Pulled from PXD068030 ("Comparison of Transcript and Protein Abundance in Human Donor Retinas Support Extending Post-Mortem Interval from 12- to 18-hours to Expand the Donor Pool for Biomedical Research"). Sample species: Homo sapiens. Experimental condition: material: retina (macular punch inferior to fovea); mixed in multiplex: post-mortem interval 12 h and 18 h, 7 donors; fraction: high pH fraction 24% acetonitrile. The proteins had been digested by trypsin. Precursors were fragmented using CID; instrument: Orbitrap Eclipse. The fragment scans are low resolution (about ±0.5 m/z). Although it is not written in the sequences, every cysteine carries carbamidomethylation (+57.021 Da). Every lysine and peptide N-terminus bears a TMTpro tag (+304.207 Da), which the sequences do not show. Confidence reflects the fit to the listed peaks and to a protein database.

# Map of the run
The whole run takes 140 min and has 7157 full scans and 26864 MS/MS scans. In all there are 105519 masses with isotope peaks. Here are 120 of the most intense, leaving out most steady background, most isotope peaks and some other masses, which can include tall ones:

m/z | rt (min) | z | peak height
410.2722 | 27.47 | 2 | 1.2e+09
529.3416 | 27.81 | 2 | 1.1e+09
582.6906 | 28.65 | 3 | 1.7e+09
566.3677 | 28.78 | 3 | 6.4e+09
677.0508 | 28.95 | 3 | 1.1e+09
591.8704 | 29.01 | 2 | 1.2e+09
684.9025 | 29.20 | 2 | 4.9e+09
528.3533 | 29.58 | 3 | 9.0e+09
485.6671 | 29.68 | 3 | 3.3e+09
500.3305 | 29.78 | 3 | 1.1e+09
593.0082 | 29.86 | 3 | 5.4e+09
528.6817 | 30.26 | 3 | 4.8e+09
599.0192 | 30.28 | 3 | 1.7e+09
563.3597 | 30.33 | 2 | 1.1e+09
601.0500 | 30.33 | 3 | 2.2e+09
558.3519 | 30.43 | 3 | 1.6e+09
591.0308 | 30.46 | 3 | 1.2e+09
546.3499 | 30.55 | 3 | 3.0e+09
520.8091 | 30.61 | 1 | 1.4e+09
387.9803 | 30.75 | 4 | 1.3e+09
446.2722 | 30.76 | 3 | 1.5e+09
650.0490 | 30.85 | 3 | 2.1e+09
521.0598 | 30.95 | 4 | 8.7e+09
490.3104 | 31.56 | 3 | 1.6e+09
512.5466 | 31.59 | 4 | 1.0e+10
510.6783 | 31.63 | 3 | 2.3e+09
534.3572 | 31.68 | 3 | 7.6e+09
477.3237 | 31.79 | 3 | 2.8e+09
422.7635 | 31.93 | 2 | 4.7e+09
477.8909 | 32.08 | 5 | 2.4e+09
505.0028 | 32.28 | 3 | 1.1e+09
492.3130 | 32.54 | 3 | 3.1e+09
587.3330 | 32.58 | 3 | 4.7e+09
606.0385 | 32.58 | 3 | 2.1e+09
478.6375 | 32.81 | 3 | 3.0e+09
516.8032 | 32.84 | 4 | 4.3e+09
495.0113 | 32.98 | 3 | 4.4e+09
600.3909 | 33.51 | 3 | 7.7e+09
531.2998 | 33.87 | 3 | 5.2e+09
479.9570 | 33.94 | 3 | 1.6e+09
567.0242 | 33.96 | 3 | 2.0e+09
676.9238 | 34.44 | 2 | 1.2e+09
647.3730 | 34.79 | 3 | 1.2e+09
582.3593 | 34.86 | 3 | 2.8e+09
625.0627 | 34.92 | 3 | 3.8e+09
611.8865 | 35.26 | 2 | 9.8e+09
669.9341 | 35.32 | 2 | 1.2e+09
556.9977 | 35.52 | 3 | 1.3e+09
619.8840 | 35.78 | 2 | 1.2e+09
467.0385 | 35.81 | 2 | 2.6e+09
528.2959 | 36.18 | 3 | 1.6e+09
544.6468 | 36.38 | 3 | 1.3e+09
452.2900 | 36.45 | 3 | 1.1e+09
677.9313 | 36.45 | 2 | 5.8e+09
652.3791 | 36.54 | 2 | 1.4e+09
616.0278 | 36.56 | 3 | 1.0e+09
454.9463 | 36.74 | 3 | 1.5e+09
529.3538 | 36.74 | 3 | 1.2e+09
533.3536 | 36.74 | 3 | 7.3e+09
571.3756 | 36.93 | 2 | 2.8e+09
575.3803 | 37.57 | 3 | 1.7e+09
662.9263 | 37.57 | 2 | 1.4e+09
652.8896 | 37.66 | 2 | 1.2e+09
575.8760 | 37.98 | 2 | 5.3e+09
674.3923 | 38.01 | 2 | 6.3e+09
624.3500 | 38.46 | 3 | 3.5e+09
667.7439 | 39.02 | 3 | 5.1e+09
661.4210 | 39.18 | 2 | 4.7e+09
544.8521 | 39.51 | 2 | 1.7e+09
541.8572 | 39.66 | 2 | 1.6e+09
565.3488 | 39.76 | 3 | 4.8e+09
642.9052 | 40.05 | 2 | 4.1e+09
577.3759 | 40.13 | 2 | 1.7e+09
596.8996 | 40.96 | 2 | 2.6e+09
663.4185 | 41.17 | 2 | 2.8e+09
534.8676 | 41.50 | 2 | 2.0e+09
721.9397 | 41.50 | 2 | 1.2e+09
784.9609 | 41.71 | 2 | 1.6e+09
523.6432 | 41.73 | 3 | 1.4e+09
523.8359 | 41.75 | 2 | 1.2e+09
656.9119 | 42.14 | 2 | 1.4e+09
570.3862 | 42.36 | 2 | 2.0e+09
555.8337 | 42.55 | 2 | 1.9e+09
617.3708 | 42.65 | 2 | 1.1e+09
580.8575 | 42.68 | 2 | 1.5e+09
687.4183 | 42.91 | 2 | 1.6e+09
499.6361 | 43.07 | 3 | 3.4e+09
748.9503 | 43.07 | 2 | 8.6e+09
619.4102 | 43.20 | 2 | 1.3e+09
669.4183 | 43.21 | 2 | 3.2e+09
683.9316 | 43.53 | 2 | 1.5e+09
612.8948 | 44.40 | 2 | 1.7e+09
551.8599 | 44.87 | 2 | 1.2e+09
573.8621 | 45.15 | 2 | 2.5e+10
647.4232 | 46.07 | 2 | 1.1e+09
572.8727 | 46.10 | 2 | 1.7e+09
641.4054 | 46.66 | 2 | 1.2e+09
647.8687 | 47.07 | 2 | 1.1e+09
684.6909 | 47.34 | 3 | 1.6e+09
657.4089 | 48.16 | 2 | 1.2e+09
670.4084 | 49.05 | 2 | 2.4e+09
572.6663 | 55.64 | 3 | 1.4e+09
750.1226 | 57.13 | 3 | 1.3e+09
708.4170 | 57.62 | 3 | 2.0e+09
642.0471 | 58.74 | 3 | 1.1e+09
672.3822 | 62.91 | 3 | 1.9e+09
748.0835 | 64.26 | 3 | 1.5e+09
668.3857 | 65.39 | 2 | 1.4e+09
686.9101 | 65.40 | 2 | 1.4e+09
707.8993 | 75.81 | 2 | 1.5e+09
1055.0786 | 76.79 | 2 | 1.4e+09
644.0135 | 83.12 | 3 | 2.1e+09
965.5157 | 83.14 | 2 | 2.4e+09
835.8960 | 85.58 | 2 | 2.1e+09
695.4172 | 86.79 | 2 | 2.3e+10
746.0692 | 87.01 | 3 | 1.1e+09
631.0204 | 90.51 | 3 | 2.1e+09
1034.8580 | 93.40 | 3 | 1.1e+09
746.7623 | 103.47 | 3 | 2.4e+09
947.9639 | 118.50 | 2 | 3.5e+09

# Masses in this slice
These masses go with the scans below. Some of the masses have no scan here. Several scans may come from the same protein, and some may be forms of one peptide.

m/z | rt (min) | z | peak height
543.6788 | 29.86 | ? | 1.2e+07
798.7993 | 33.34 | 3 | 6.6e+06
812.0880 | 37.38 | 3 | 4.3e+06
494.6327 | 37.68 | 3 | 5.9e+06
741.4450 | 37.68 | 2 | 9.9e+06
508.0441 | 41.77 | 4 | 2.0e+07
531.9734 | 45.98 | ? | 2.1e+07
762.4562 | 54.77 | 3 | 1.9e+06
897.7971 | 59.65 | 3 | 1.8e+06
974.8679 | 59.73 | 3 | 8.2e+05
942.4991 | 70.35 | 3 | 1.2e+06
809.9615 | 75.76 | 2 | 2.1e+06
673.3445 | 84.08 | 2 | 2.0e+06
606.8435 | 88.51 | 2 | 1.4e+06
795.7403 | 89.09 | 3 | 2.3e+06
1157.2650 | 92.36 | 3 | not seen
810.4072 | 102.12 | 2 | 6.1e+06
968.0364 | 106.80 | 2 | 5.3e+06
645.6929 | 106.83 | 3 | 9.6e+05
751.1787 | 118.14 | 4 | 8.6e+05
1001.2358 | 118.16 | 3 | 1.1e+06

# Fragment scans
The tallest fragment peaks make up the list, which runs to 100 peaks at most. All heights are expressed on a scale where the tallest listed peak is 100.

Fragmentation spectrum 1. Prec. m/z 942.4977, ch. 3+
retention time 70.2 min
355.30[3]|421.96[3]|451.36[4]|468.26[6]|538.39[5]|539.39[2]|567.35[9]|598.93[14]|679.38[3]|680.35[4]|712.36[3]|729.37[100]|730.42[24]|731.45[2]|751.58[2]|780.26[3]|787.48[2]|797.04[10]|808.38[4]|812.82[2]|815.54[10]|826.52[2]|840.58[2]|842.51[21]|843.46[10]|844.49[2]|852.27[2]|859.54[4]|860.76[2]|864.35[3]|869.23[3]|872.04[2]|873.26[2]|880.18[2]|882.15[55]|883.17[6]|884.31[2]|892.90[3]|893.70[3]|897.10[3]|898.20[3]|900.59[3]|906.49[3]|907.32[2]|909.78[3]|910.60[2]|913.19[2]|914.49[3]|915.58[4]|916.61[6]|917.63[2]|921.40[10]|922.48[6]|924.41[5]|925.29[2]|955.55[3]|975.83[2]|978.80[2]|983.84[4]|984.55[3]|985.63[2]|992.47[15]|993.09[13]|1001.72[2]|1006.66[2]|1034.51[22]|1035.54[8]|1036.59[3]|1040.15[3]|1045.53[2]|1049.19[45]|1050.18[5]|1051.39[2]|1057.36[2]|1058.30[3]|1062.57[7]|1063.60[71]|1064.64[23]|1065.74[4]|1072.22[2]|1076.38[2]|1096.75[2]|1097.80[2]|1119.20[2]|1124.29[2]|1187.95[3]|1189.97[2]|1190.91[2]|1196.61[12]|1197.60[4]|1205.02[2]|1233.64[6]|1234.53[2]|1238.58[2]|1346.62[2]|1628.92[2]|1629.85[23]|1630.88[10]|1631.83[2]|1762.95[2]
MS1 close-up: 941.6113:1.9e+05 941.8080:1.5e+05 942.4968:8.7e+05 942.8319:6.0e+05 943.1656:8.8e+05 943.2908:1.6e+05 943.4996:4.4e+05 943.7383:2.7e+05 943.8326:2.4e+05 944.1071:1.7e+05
Rank 1: GPTGIEGFP[+15.9949]GP[+15.9949]P[+15.9949]GLP[+15.9949]GAIIPGQTGNR
Probability correct: 40%
Protein: Collagen alpha-3(IV) chain (COL4A3, Q01955), if the peptide is right
Peak labels: y12(2+) at 598.93, y7 at 729.37, y16(2+) at 797.04, b14(2+) at 815.54, y8 at 842.51, y8+i at 843.46, b6 at 859.54, b15(2+) at 872.04, y18(2+) at 882.15, b16(2+) at 900.59, b7 at 916.61, b7+i at 917.63, b18(2+) at 992.47, b8-18 at 1045.53, b19(2+) at 1049.19, b8 at 1063.60, b8+i at 1064.64, b20(2+) at 1097.80, y12 at 1196.61, y12+i at 1197.60, b10 at 1233.64, b10+i at 1234.53, b11 at 1346.62, b14 at 1629.85, b14+i at 1630.88, y18 at 1762.95

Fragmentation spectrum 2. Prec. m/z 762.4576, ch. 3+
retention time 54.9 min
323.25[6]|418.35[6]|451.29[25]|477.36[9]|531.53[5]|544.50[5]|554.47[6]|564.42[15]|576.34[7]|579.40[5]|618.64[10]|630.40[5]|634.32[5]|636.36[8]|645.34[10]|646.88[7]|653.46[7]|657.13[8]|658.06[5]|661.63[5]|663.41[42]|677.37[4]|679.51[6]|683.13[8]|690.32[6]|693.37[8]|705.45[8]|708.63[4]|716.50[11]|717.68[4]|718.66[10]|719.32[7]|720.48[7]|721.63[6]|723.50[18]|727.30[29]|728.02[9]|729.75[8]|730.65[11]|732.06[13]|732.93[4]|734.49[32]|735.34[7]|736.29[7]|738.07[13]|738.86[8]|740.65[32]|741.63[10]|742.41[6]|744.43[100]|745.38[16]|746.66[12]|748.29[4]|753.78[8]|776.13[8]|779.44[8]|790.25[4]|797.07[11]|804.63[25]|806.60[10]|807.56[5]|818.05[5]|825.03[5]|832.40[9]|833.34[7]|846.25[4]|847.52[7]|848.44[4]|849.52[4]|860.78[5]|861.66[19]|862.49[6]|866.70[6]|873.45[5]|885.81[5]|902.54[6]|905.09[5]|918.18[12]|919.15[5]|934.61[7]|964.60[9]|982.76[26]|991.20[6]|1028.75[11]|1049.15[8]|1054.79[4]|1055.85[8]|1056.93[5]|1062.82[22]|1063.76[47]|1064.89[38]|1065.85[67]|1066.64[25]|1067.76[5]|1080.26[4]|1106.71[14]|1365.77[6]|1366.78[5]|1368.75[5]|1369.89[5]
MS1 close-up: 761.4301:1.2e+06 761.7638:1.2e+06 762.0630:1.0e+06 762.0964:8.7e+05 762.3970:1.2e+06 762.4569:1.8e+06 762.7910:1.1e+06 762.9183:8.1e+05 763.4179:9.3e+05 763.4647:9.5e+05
Rank 1: IKQEQEDLELK
Probability correct: 90%
Protein: Golgin subfamily A member 4 (GOLGA4, Q13439)
Peak labels: b1 at 418.35, y1 at 451.29, y2 at 564.42, b5(2+) at 618.64, y8-18(2+) at 645.34, b6(2+) at 683.13, y3 at 693.37, y9(2+) at 718.66, b7(2+) at 740.65, b8(2+) at 797.07, y4 at 806.60, y4+i at 807.56, b9(2+) at 861.66, b10(2+) at 918.18, y10(2+) at 934.61

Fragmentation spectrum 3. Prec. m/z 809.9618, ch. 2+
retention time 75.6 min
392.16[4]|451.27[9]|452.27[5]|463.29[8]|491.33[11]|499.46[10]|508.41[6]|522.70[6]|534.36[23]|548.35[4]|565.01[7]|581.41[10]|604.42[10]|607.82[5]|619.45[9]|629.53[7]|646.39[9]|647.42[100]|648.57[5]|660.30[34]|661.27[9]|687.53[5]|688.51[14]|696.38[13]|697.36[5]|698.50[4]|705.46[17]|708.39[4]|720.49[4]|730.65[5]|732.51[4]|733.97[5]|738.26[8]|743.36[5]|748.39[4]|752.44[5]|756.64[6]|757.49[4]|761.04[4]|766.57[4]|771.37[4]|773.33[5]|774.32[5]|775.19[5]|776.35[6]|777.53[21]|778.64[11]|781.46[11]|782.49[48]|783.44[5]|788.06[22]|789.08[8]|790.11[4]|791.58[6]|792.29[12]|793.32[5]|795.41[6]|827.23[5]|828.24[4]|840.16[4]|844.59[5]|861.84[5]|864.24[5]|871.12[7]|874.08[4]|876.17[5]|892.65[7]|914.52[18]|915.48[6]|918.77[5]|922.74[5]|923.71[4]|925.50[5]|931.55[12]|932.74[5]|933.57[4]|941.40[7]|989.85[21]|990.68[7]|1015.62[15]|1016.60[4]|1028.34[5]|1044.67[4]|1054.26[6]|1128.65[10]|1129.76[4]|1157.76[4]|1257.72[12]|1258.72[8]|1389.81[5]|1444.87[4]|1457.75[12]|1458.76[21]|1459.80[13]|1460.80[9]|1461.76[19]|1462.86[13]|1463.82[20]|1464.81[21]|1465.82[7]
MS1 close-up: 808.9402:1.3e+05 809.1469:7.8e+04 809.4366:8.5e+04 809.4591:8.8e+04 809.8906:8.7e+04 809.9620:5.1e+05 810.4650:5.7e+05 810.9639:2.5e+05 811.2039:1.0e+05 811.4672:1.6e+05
Rank 1: GEITPELLGVMR
Probability correct: 90%
Protein: Guanine nucleotide-binding protein G(z) subunit alpha (GNAZ, P19086)
Peak labels: a2 at 463.29, b2 at 491.33, y9-18(2+) at 499.46, b3 at 604.42, b4-18 at 687.53, y6 at 688.51, b4 at 705.46, y8 at 914.52, y8+i at 915.48, b6 at 931.55, b6+i at 932.74, y9 at 1015.62, b7 at 1044.67, y10 at 1128.65, b8 at 1157.76, y11 at 1257.72, y11+i at 1258.72, b11 at 1444.87

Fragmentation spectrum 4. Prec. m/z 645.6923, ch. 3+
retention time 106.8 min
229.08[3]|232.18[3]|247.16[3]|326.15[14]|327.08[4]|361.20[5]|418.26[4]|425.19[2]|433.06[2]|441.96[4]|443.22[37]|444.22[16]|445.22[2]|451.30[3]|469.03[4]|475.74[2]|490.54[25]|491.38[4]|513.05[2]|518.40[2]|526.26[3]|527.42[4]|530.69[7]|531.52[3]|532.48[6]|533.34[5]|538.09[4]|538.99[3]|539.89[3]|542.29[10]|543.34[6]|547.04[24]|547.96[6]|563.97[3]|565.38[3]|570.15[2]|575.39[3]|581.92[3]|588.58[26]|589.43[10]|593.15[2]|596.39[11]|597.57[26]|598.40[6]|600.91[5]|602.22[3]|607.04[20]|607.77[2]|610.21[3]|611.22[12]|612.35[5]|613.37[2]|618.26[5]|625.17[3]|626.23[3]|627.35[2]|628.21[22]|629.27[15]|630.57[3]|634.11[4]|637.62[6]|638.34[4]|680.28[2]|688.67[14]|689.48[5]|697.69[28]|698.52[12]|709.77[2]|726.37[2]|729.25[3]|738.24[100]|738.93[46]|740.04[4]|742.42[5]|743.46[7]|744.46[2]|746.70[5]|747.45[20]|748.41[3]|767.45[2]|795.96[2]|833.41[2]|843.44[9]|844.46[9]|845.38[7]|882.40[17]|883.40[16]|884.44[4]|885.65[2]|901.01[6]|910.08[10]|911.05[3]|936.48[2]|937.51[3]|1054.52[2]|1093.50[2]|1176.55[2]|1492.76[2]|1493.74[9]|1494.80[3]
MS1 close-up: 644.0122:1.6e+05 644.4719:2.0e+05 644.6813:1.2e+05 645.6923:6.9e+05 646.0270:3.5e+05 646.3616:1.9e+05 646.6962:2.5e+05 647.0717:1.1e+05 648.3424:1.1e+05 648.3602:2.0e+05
Rank 1: LFDSDPITVTVPVEV
Probability correct: 90%
Protein: Clusterin (CLU, P10909)
Peak labels: y2-18 at 229.08, y2 at 247.16, b1 at 418.26, y4-18 at 425.19, y4 at 443.22, b6(2+) at 490.54, y5 at 542.29, b7(2+) at 547.04, b2 at 565.38, b8-18(2+) at 588.58, b8(2+) at 597.57, b3 at 680.28, b10-18(2+) at 688.67, b10(2+) at 697.69, b11-18(2+) at 738.24, y7 at 742.42, b4 at 767.45, y8 at 843.44, b5 at 882.40, b11 at 1492.76

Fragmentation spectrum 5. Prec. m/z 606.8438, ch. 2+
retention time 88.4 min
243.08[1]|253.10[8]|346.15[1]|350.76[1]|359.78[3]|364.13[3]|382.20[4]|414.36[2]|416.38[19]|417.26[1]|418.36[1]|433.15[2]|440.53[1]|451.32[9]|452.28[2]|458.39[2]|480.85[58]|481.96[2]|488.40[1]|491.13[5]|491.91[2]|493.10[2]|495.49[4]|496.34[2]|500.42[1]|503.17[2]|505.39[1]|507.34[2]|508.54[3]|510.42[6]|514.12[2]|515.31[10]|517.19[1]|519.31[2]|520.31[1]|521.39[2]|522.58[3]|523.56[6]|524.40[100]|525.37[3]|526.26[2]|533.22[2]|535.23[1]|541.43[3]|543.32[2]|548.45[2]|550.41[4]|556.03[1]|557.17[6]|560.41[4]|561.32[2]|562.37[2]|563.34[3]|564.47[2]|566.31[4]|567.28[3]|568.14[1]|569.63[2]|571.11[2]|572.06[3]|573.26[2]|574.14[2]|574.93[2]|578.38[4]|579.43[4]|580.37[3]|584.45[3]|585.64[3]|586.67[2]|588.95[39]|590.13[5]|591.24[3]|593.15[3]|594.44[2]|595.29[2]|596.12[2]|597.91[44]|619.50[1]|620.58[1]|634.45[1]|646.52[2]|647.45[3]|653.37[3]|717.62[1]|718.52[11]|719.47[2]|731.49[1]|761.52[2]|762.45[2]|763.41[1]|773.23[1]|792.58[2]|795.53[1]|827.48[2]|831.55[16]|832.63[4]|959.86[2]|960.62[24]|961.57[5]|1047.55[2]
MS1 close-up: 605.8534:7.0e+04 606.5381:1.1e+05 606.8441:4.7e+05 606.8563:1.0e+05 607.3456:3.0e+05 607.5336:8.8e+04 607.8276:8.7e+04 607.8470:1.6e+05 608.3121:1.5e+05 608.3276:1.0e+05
Rank 1: AALSALESF
Probability correct: 99%
Protein: DNA-dependent protein kinase catalytic subunit (PRKDC, P78527)
Peak labels: y2 at 253.10, y3-18 at 364.13, y3 at 382.20, b3 at 560.41, b3+i at 561.32, y5 at 566.31, precursor-18(2+) at 597.91, b4 at 647.45, y6 at 653.37, b5 at 718.52, b5+i at 719.47, b6 at 831.55, b6+i at 832.63, b7 at 960.62, b7+i at 961.57, b8 at 1047.55

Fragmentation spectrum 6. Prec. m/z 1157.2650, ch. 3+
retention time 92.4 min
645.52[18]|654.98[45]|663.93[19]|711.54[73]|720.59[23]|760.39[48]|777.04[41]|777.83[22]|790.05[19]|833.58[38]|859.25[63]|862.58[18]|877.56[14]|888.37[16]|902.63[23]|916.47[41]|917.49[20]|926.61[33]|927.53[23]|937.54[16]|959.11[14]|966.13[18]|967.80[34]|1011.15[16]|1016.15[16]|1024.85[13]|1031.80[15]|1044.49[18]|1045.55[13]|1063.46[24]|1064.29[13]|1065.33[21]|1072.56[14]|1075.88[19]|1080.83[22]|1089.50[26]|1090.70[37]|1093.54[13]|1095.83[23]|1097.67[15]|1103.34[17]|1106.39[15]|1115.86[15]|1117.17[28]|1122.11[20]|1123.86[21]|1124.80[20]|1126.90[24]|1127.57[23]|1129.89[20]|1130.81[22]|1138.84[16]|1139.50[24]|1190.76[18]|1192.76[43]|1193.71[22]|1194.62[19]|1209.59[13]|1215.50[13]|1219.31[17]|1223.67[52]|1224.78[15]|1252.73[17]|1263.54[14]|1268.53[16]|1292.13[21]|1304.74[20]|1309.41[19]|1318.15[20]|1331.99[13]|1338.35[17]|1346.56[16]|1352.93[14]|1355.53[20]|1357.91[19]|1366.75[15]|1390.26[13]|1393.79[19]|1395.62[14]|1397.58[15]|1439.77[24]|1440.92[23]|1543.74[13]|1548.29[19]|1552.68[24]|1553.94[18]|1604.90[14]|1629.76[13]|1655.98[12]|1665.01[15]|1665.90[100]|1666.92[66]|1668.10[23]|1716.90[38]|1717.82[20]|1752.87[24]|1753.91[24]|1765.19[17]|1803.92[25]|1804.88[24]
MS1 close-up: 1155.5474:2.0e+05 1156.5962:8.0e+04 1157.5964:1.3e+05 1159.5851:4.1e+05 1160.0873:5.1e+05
Rank 1: QQQTFCQTLLLSPEAQVEFGVQQEISR as its M+1 isotope
Probability correct: 99%
Protein: Unconventional myosin-Vb (MYO5B, Q9ULV0)
Peak labels: y6 at 760.39, b10(2+) at 777.04, b11(2+) at 833.58, y15(2+) at 859.25, y16(2+) at 902.63, y8 at 916.47, y8+i at 917.49, b5 at 937.54, y17(2+) at 959.11, y9 at 1063.46, y9+i at 1064.29, y19(2+) at 1072.56, b16(2+) at 1089.50, y10 at 1192.76, y10+i at 1193.71, b9 at 1439.77, b9+i at 1440.92, b11 at 1665.90, b11+i at 1666.92, y15 at 1716.90, y15+i at 1717.82, b12 at 1752.87, b12+i at 1753.91, y16 at 1803.92, y16+i at 1804.88

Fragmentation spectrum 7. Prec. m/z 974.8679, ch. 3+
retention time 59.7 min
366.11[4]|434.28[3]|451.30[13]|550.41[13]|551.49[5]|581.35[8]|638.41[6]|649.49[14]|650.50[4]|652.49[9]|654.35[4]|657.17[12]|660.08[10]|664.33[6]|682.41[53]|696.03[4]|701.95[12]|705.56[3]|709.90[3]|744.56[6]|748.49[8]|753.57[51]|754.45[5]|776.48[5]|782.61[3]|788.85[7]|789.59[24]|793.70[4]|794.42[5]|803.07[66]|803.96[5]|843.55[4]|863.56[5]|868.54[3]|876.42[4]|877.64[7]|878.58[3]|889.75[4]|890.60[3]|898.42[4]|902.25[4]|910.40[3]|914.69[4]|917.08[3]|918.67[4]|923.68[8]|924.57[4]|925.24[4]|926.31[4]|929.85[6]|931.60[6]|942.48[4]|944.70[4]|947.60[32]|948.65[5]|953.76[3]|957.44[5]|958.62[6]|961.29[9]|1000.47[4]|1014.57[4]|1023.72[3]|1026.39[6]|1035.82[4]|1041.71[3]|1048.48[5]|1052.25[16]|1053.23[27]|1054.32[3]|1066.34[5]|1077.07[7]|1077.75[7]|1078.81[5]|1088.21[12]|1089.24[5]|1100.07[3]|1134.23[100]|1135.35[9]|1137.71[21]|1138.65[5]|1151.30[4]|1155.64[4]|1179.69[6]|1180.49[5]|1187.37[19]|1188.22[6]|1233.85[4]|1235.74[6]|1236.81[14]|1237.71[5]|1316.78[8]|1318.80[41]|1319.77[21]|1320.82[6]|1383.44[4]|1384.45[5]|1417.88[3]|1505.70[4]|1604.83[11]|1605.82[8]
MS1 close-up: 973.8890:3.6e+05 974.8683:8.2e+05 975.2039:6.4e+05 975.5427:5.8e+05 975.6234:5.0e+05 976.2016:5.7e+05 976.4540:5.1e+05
Rank 1: VTTVASHTSDSDVPSGVTEVVVK
Probability correct: 99%
Protein: Clusterin (CLU, P10909)
Peak labels: y1-17 at 434.28, y1 at 451.30, y2 at 550.41, y3 at 649.49, y3+i at 650.50, b10(2+) at 652.49, y10(2+) at 660.08, b11(2+) at 696.03, b4 at 705.56, y4 at 748.49, b12(2+) at 753.57, b5 at 776.48, b13(2+) at 803.07, b6 at 863.56, y5 at 877.64, y5+i at 878.58, b16(2+) at 923.68, b18(2+) at 1023.72, y7 at 1077.75, y7+i at 1078.81, b19(2+) at 1088.21, b20(2+) at 1137.71, b21(2+) at 1187.37, b22(2+) at 1236.81, y10 at 1318.80, y10+i at 1319.77, y11 at 1417.88, b12 at 1505.70, b13 at 1604.83, b13+i at 1605.82

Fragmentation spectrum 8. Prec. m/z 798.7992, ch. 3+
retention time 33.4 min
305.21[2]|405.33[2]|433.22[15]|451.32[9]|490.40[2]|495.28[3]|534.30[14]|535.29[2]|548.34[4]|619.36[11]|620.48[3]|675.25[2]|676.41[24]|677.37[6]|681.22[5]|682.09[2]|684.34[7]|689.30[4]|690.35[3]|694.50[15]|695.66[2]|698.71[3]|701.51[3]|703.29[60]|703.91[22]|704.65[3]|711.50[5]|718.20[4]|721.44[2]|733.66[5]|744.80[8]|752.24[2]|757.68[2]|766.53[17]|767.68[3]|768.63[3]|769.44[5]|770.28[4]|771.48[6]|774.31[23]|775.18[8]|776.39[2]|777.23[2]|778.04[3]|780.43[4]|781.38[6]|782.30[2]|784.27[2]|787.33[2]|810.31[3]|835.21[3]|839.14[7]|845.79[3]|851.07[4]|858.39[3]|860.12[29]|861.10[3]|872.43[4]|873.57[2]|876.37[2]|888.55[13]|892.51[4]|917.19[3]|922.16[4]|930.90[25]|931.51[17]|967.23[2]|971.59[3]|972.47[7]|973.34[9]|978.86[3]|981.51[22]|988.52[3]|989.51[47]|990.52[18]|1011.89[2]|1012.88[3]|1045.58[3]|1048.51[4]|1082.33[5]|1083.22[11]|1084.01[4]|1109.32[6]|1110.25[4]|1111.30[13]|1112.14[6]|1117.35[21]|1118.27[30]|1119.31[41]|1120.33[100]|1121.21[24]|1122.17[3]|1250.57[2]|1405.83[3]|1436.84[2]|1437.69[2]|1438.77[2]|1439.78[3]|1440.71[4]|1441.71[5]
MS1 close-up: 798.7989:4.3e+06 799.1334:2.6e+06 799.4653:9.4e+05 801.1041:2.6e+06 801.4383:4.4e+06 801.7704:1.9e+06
Rank 1: QTPSGPTKPSEGPAK
Probability correct: 99%
Protein: Leiomodin-1 (LMOD1, P29536)
Peak labels: a1 at 405.33, b1 at 433.22, y1 at 451.32, y7(2+) at 495.28, b2 at 534.30, b2+i at 535.29, y3 at 619.36, y3+i at 620.48, y4 at 676.41, y4+i at 677.37, b8-18(2+) at 694.50, b8(2+) at 703.29, y8(2+) at 711.50, y11(2+) at 839.14, b11(2+) at 860.12, b6 at 872.43, b6+i at 873.57, b12(2+) at 888.55, y6 at 892.51, y13(2+) at 930.90, y14(2+) at 981.51, y7 at 989.51, y7+i at 990.52, b8 at 1405.83

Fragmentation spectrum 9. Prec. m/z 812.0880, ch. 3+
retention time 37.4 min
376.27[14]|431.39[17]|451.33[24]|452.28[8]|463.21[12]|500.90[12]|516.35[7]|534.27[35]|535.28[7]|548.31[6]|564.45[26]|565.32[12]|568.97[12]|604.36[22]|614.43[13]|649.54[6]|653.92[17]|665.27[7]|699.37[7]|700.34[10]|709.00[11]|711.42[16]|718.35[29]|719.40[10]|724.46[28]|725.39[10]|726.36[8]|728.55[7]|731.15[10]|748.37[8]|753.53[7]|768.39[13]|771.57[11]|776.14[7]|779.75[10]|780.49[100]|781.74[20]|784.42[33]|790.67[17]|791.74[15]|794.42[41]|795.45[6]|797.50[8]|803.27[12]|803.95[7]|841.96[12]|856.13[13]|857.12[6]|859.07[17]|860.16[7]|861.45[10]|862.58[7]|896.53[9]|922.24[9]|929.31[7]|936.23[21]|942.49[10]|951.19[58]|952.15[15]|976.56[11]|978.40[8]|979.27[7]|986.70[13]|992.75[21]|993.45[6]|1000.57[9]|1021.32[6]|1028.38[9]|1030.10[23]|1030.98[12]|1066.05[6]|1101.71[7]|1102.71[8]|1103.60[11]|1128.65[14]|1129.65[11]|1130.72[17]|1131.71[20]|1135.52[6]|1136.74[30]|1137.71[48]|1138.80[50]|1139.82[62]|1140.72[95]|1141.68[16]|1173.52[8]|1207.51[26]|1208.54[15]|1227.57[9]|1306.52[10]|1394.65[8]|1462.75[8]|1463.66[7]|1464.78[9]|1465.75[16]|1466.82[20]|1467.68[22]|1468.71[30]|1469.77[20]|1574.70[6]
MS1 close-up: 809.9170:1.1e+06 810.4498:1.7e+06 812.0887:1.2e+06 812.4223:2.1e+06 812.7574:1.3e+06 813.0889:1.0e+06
Rank 1: ASAPSPNAQVACDHCLK
Probability correct: 99%
Protein: E3 ubiquitin/ISG15 ligase TRIM25 (TRIM25, Q14258)
Peak labels: b1 at 376.27, y4(2+) at 431.39, y1 at 451.33, y1+i at 452.28, b2 at 463.21, b8(2+) at 500.90, b3-18 at 516.35, b3 at 534.27, b3+i at 535.28, y2 at 564.45, y2+i at 565.32, y6(2+) at 568.97, y7(2+) at 604.36, b10(2+) at 614.43, y8(2+) at 653.92, b5-18 at 700.34, b5 or y9(2+) at 718.35, y3 at 724.46, y3+i at 725.39, y10(2+) at 753.53, b6-18 at 797.50, b14(2+) at 856.13, y12(2+) at 859.07, y4 at 861.45, y4+i at 862.58, b15(2+) at 936.23, y14(2+) at 951.19, y5 at 976.56, y15(2+) at 986.70, b16(2+) at 992.75, b8 at 1000.57, y16(2+) at 1030.10, b9 at 1128.65, b9+i at 1129.65, y6 at 1136.74, y7 at 1207.51, y7+i at 1208.54, b10 at 1227.57, y8 at 1306.52

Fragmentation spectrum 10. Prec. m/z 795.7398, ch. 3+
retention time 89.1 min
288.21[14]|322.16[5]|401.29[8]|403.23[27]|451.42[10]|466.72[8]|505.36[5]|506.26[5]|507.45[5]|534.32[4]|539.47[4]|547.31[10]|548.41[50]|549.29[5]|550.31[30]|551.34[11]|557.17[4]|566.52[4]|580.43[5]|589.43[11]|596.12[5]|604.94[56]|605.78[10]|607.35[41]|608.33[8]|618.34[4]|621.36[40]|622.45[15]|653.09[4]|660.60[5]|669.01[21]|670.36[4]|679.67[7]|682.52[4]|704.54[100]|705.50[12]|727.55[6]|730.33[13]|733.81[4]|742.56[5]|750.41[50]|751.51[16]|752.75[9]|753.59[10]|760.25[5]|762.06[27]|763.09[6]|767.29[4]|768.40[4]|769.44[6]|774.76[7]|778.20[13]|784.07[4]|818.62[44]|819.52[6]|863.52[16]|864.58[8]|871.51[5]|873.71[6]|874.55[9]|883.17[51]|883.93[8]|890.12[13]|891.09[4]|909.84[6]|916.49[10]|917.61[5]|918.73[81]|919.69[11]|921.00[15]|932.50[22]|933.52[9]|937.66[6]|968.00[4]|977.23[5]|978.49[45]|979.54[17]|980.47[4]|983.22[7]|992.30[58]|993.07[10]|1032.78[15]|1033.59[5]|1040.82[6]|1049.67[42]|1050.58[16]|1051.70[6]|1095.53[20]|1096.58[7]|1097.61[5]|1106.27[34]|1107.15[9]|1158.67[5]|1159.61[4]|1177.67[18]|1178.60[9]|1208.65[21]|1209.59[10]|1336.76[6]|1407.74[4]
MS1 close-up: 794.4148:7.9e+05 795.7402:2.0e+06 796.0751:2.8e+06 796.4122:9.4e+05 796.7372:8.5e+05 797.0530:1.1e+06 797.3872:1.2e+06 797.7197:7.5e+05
Rank 1: SNTPPMYLQADIEAFDIR
Probability correct: 99%
Protein: N(6)-adenosine-methyltransferase non-catalytic subunit METTL14 (METTL14, Q9HCE5)
Peak labels: y2 at 288.21, b5(2+) at 401.29, y3 at 403.23, b6(2+) at 466.72, b7(2+) at 548.41, y4 at 550.31, y4+i at 551.34, y10(2+) or b3-18 at 589.43, b8(2+) at 604.94, b3 at 607.35, b3+i at 608.33, y5 at 621.36, y5+i at 622.45, b9(2+) at 669.01, b10(2+) at 704.54, y12(2+) at 727.55, y6 at 750.41, y6+i at 751.51, b11(2+) at 762.06, b12(2+) at 818.62, y7 at 863.52, y7+i at 864.58, b13(2+) at 883.17, y15(2+) at 890.12, b14(2+) at 918.73, b6 at 932.50, b6+i at 933.52, y8 at 978.49, y8+i at 979.54, b15(2+) at 992.30, b16(2+) or y9 at 1049.67, b7 at 1095.53, b7+i at 1096.58, b17(2+) at 1106.27, y10 at 1177.67, y10+i at 1178.60, b8 at 1208.65, b8+i at 1209.59, b9 at 1336.76, b10 at 1407.74

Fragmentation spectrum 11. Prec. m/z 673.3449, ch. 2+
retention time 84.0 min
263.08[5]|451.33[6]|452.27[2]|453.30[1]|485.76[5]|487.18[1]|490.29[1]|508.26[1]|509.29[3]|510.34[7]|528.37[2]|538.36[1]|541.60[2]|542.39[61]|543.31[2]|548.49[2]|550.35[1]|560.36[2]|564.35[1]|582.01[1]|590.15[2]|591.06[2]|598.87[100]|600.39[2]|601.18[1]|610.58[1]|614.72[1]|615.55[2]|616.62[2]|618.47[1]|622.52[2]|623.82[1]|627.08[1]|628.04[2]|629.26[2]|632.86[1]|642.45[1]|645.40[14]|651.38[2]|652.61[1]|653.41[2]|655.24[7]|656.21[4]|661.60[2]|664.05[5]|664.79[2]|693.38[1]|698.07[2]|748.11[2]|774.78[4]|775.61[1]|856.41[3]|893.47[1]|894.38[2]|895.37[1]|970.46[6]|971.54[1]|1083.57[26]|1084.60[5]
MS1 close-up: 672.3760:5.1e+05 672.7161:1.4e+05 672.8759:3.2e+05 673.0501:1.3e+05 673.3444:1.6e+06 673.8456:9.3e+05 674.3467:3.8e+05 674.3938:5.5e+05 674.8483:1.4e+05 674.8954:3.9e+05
Rank 1: EQMYNILM
Probability correct: 70%
Protein: DNA-dependent protein kinase catalytic subunit (PRKDC, P78527), if the peptide is right
Peak labels: y2 at 263.08, b4 at 856.41, y7-18 at 894.38, b5 at 970.46, b5+i at 971.54, b6 at 1083.57, b6+i at 1084.60

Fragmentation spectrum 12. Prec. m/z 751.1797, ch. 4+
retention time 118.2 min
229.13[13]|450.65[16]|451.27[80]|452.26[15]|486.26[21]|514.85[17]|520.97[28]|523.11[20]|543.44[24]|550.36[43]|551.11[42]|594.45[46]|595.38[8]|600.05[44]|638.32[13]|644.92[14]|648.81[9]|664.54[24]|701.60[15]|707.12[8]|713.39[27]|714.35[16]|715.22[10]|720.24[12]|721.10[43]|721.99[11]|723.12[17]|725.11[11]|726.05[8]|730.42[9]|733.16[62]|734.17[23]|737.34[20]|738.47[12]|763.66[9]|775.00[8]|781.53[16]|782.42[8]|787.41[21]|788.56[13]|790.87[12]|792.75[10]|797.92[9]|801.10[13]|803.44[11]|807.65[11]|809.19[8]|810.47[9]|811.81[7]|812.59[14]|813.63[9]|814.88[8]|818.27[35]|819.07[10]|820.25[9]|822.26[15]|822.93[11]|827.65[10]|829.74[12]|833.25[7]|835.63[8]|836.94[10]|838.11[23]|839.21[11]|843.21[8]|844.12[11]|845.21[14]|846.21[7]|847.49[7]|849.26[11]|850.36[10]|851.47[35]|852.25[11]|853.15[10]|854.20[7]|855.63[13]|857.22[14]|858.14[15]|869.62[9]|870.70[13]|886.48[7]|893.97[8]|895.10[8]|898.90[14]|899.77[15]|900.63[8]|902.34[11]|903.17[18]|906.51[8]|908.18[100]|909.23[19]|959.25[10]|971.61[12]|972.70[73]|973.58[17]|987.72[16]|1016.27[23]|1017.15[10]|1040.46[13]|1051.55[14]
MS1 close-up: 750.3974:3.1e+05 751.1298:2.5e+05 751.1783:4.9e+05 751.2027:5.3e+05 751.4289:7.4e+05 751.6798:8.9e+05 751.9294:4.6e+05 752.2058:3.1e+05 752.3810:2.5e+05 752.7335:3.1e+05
Rank 1: AILAGGLAGGIEICITFPTEYVK
Probability correct: 99%
Protein: Tricarboxylate transport protein, mitochondrial (SLC25A1, P53007)
Peak labels: y1 at 451.27, y1+i at 452.26, y2 at 550.36, y7(2+) at 594.45, b11(2+) at 600.05, b12(2+) at 664.54, y3 at 713.39, b13(2+) at 721.10, b5 at 730.42, b6 at 787.41, b6+i at 788.56, b14(2+) at 801.10, y11(2+) at 838.11, y12(2+) at 902.34, b16(2+) at 908.18, y13(2+) at 959.25, b8 at 971.61, b17-18(2+) at 972.70, y14(2+) at 987.72, y15(2+) at 1016.27, y6 at 1040.46, y16(2+) at 1051.55

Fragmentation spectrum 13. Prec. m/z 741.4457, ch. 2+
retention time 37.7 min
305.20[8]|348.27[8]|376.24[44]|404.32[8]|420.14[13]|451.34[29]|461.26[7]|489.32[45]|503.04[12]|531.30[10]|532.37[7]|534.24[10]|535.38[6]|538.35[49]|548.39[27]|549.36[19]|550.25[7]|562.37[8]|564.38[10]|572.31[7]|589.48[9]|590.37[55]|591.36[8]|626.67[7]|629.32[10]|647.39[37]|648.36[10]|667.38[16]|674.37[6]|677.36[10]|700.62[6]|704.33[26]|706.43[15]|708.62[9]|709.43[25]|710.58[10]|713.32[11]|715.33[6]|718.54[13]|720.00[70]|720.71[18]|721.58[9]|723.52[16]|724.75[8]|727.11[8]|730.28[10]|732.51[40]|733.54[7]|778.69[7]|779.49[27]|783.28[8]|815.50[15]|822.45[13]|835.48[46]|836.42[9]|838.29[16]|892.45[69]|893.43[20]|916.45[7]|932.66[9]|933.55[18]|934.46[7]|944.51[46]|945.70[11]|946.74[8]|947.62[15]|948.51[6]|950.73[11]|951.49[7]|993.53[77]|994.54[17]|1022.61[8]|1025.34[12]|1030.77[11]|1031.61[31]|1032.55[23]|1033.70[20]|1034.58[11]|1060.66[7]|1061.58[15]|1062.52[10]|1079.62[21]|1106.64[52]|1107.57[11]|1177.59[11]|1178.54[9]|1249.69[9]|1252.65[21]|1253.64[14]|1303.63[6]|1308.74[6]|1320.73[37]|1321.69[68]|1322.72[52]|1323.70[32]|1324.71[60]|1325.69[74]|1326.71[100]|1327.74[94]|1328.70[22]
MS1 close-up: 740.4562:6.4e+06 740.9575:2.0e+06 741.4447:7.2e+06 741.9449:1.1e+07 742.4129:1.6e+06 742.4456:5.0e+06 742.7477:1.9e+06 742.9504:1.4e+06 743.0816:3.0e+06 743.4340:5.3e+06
Rank 1: ALTGPAESK
Probability correct: 99%
Protein: Guanine nucleotide-binding protein G(z) subunit alpha (GNAZ, P19086)
Peak labels: a1 at 348.27, b1 at 376.24, y1 at 451.34, a2 at 461.26, b2 at 489.32, y2 at 538.35, a3 at 562.37, b3-18 at 572.31, b3 at 590.37, b3+i at 591.36, b4-18 at 629.32, b4 at 647.39, b4+i at 648.36, y3 at 667.38, precursor-18(2+) at 732.51, b6 at 815.50, y5 at 835.48, y5+i at 836.42, y6 at 892.45, y6+i at 893.43, a7 at 916.45, b7 at 944.51, b7+i at 945.70, y7 at 993.53, y7+i at 994.54, b8 at 1031.61, b8+i at 1032.55, y8 at 1106.64, y8+i at 1107.57

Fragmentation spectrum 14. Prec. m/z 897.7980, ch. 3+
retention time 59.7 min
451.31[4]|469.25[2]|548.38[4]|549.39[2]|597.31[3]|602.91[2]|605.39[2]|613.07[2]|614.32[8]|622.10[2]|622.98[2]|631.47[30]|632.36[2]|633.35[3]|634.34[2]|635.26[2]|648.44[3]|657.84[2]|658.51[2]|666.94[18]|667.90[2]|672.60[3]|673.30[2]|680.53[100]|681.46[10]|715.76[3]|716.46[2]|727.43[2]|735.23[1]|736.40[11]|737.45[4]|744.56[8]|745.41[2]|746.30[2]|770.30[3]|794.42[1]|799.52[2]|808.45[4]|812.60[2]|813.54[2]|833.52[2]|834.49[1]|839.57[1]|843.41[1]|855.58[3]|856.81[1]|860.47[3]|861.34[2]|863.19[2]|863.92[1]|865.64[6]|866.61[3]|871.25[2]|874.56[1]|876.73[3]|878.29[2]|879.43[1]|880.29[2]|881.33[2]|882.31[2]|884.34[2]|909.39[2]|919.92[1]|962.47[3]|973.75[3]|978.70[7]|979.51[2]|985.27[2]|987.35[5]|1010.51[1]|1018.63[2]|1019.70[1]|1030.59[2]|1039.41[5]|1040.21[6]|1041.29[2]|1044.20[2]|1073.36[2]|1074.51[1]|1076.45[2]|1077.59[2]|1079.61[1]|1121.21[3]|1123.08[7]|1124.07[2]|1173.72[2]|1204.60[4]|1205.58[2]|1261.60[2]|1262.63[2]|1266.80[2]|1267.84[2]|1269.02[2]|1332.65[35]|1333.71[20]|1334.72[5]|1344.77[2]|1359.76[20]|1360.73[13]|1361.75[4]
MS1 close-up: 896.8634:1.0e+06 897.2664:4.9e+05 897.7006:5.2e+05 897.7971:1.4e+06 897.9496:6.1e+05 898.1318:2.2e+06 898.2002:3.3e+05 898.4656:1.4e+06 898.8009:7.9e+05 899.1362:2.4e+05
Rank 1: ATQMPEGGQGAPPM[+15.9949]YQLYK
Probability correct: 99%
Protein: DNA-dependent protein kinase catalytic subunit (PRKDC, P78527)
Peak labels: y1 at 451.31, y2-17 at 597.31, b3 at 605.39, y2 at 614.32, b10(2+) at 631.47, b11(2+) at 666.94, y8(2+) at 680.53, y3 at 727.43, b4 at 736.40, b4+i at 737.45, y10(2+) at 744.56, y11(2+) at 808.45, y4 at 855.58, y13(2+) at 865.64, b6 at 962.47, y15(2+) at 978.70, y16(2+) at 1044.20, b18(2+) at 1121.21, b9 at 1204.60, b9+i at 1205.58, y7 at 1262.63, b11 at 1332.65, b11+i at 1333.71, y8 at 1359.76, y8+i at 1360.73

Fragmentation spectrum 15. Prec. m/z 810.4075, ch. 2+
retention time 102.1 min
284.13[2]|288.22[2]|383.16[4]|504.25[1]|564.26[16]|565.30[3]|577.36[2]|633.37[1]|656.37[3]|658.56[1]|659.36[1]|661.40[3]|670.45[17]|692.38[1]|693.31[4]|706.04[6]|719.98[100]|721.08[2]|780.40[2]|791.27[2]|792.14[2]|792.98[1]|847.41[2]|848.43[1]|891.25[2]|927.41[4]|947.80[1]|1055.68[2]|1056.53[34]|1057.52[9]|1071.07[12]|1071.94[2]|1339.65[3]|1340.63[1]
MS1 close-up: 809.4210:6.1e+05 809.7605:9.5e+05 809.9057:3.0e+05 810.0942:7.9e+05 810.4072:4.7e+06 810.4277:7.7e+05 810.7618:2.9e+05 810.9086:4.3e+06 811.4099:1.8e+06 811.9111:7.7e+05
Rank 1: QAEFFEPWVY
Probability correct: 99%
Protein: DNA-dependent protein kinase catalytic subunit (PRKDC, P78527)
Peak labels: b2 at 504.25, y4 at 564.26, y4+i at 565.30, b3 at 633.37, y5 at 693.31, b4 at 780.40, b5 at 927.41, b6 at 1056.53, b6+i at 1057.52, b8 at 1339.65, b8+i at 1340.63

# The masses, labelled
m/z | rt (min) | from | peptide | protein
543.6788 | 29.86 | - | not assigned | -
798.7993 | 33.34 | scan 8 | QTPSGPTKPSEGPAK | LMOD1
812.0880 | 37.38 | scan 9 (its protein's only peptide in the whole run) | ASAPSPNAQVACDHCLK | TRIM25 (rests on one peptide)
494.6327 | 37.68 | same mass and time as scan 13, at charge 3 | ALTGPAESK | GNAZ
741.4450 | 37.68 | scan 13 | ALTGPAESK | GNAZ
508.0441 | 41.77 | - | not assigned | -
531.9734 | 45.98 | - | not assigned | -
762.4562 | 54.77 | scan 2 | IKQEQEDLELK | GOLGA4
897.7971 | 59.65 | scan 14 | ATQMPEGGQGAPPM[+15.9949]YQLYK | PRKDC
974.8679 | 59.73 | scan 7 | VTTVASHTSDSDVPSGVTEVVVK | CLU
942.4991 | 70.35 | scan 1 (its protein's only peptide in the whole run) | GPTGIEGFP[+15.9949]GP[+15.9949]P[+15.9949]GLP[+15.9949]GAIIPGQTGNR (only a guess) | COL4A3, if the peptide is right (rests on one peptide)
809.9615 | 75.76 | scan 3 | GEITPELLGVMR | GNAZ
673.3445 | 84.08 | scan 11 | EQMYNILM (uncertain) | PRKDC, if the peptide is right
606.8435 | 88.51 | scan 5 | AALSALESF | PRKDC
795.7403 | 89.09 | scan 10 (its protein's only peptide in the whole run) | SNTPPMYLQADIEAFDIR | METTL14 (rests on one peptide)
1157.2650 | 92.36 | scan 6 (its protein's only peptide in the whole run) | QQQTFCQTLLLSPEAQVEFGVQQEISR as its M+1 isotope | MYO5B (rests on one peptide)
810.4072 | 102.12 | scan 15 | QAEFFEPWVY | PRKDC
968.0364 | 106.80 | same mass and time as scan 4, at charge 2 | LFDSDPITVTVPVEV | CLU
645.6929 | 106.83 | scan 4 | LFDSDPITVTVPVEV | CLU
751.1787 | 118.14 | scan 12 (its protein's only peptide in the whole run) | AILAGGLAGGIEICITFPTEYVK | SLC25A1 (rests on one peptide)
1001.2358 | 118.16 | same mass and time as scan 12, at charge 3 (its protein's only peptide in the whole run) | AILAGGLAGGIEICITFPTEYVK | SLC25A1 (rests on one peptide)

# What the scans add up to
- Scans 3 and 13: 2 peptides of Guanine nucleotide-binding protein G(z) subunit alpha (GNAZ, P19086). These scans cover residues 109-129 of its 355 residues.
- Scans 4 and 7: 2 peptides of Clusterin (CLU, P10909). These scans cover residues 386-423 of its 449 residues.
- Scans 5, 14 and 15: 3 peptides of DNA-dependent protein kinase catalytic subunit (PRKDC, P78527). These scans cover residues 311-319, 638-647 and 945-963 of its 4128 residues. Scan 11 may belong here too.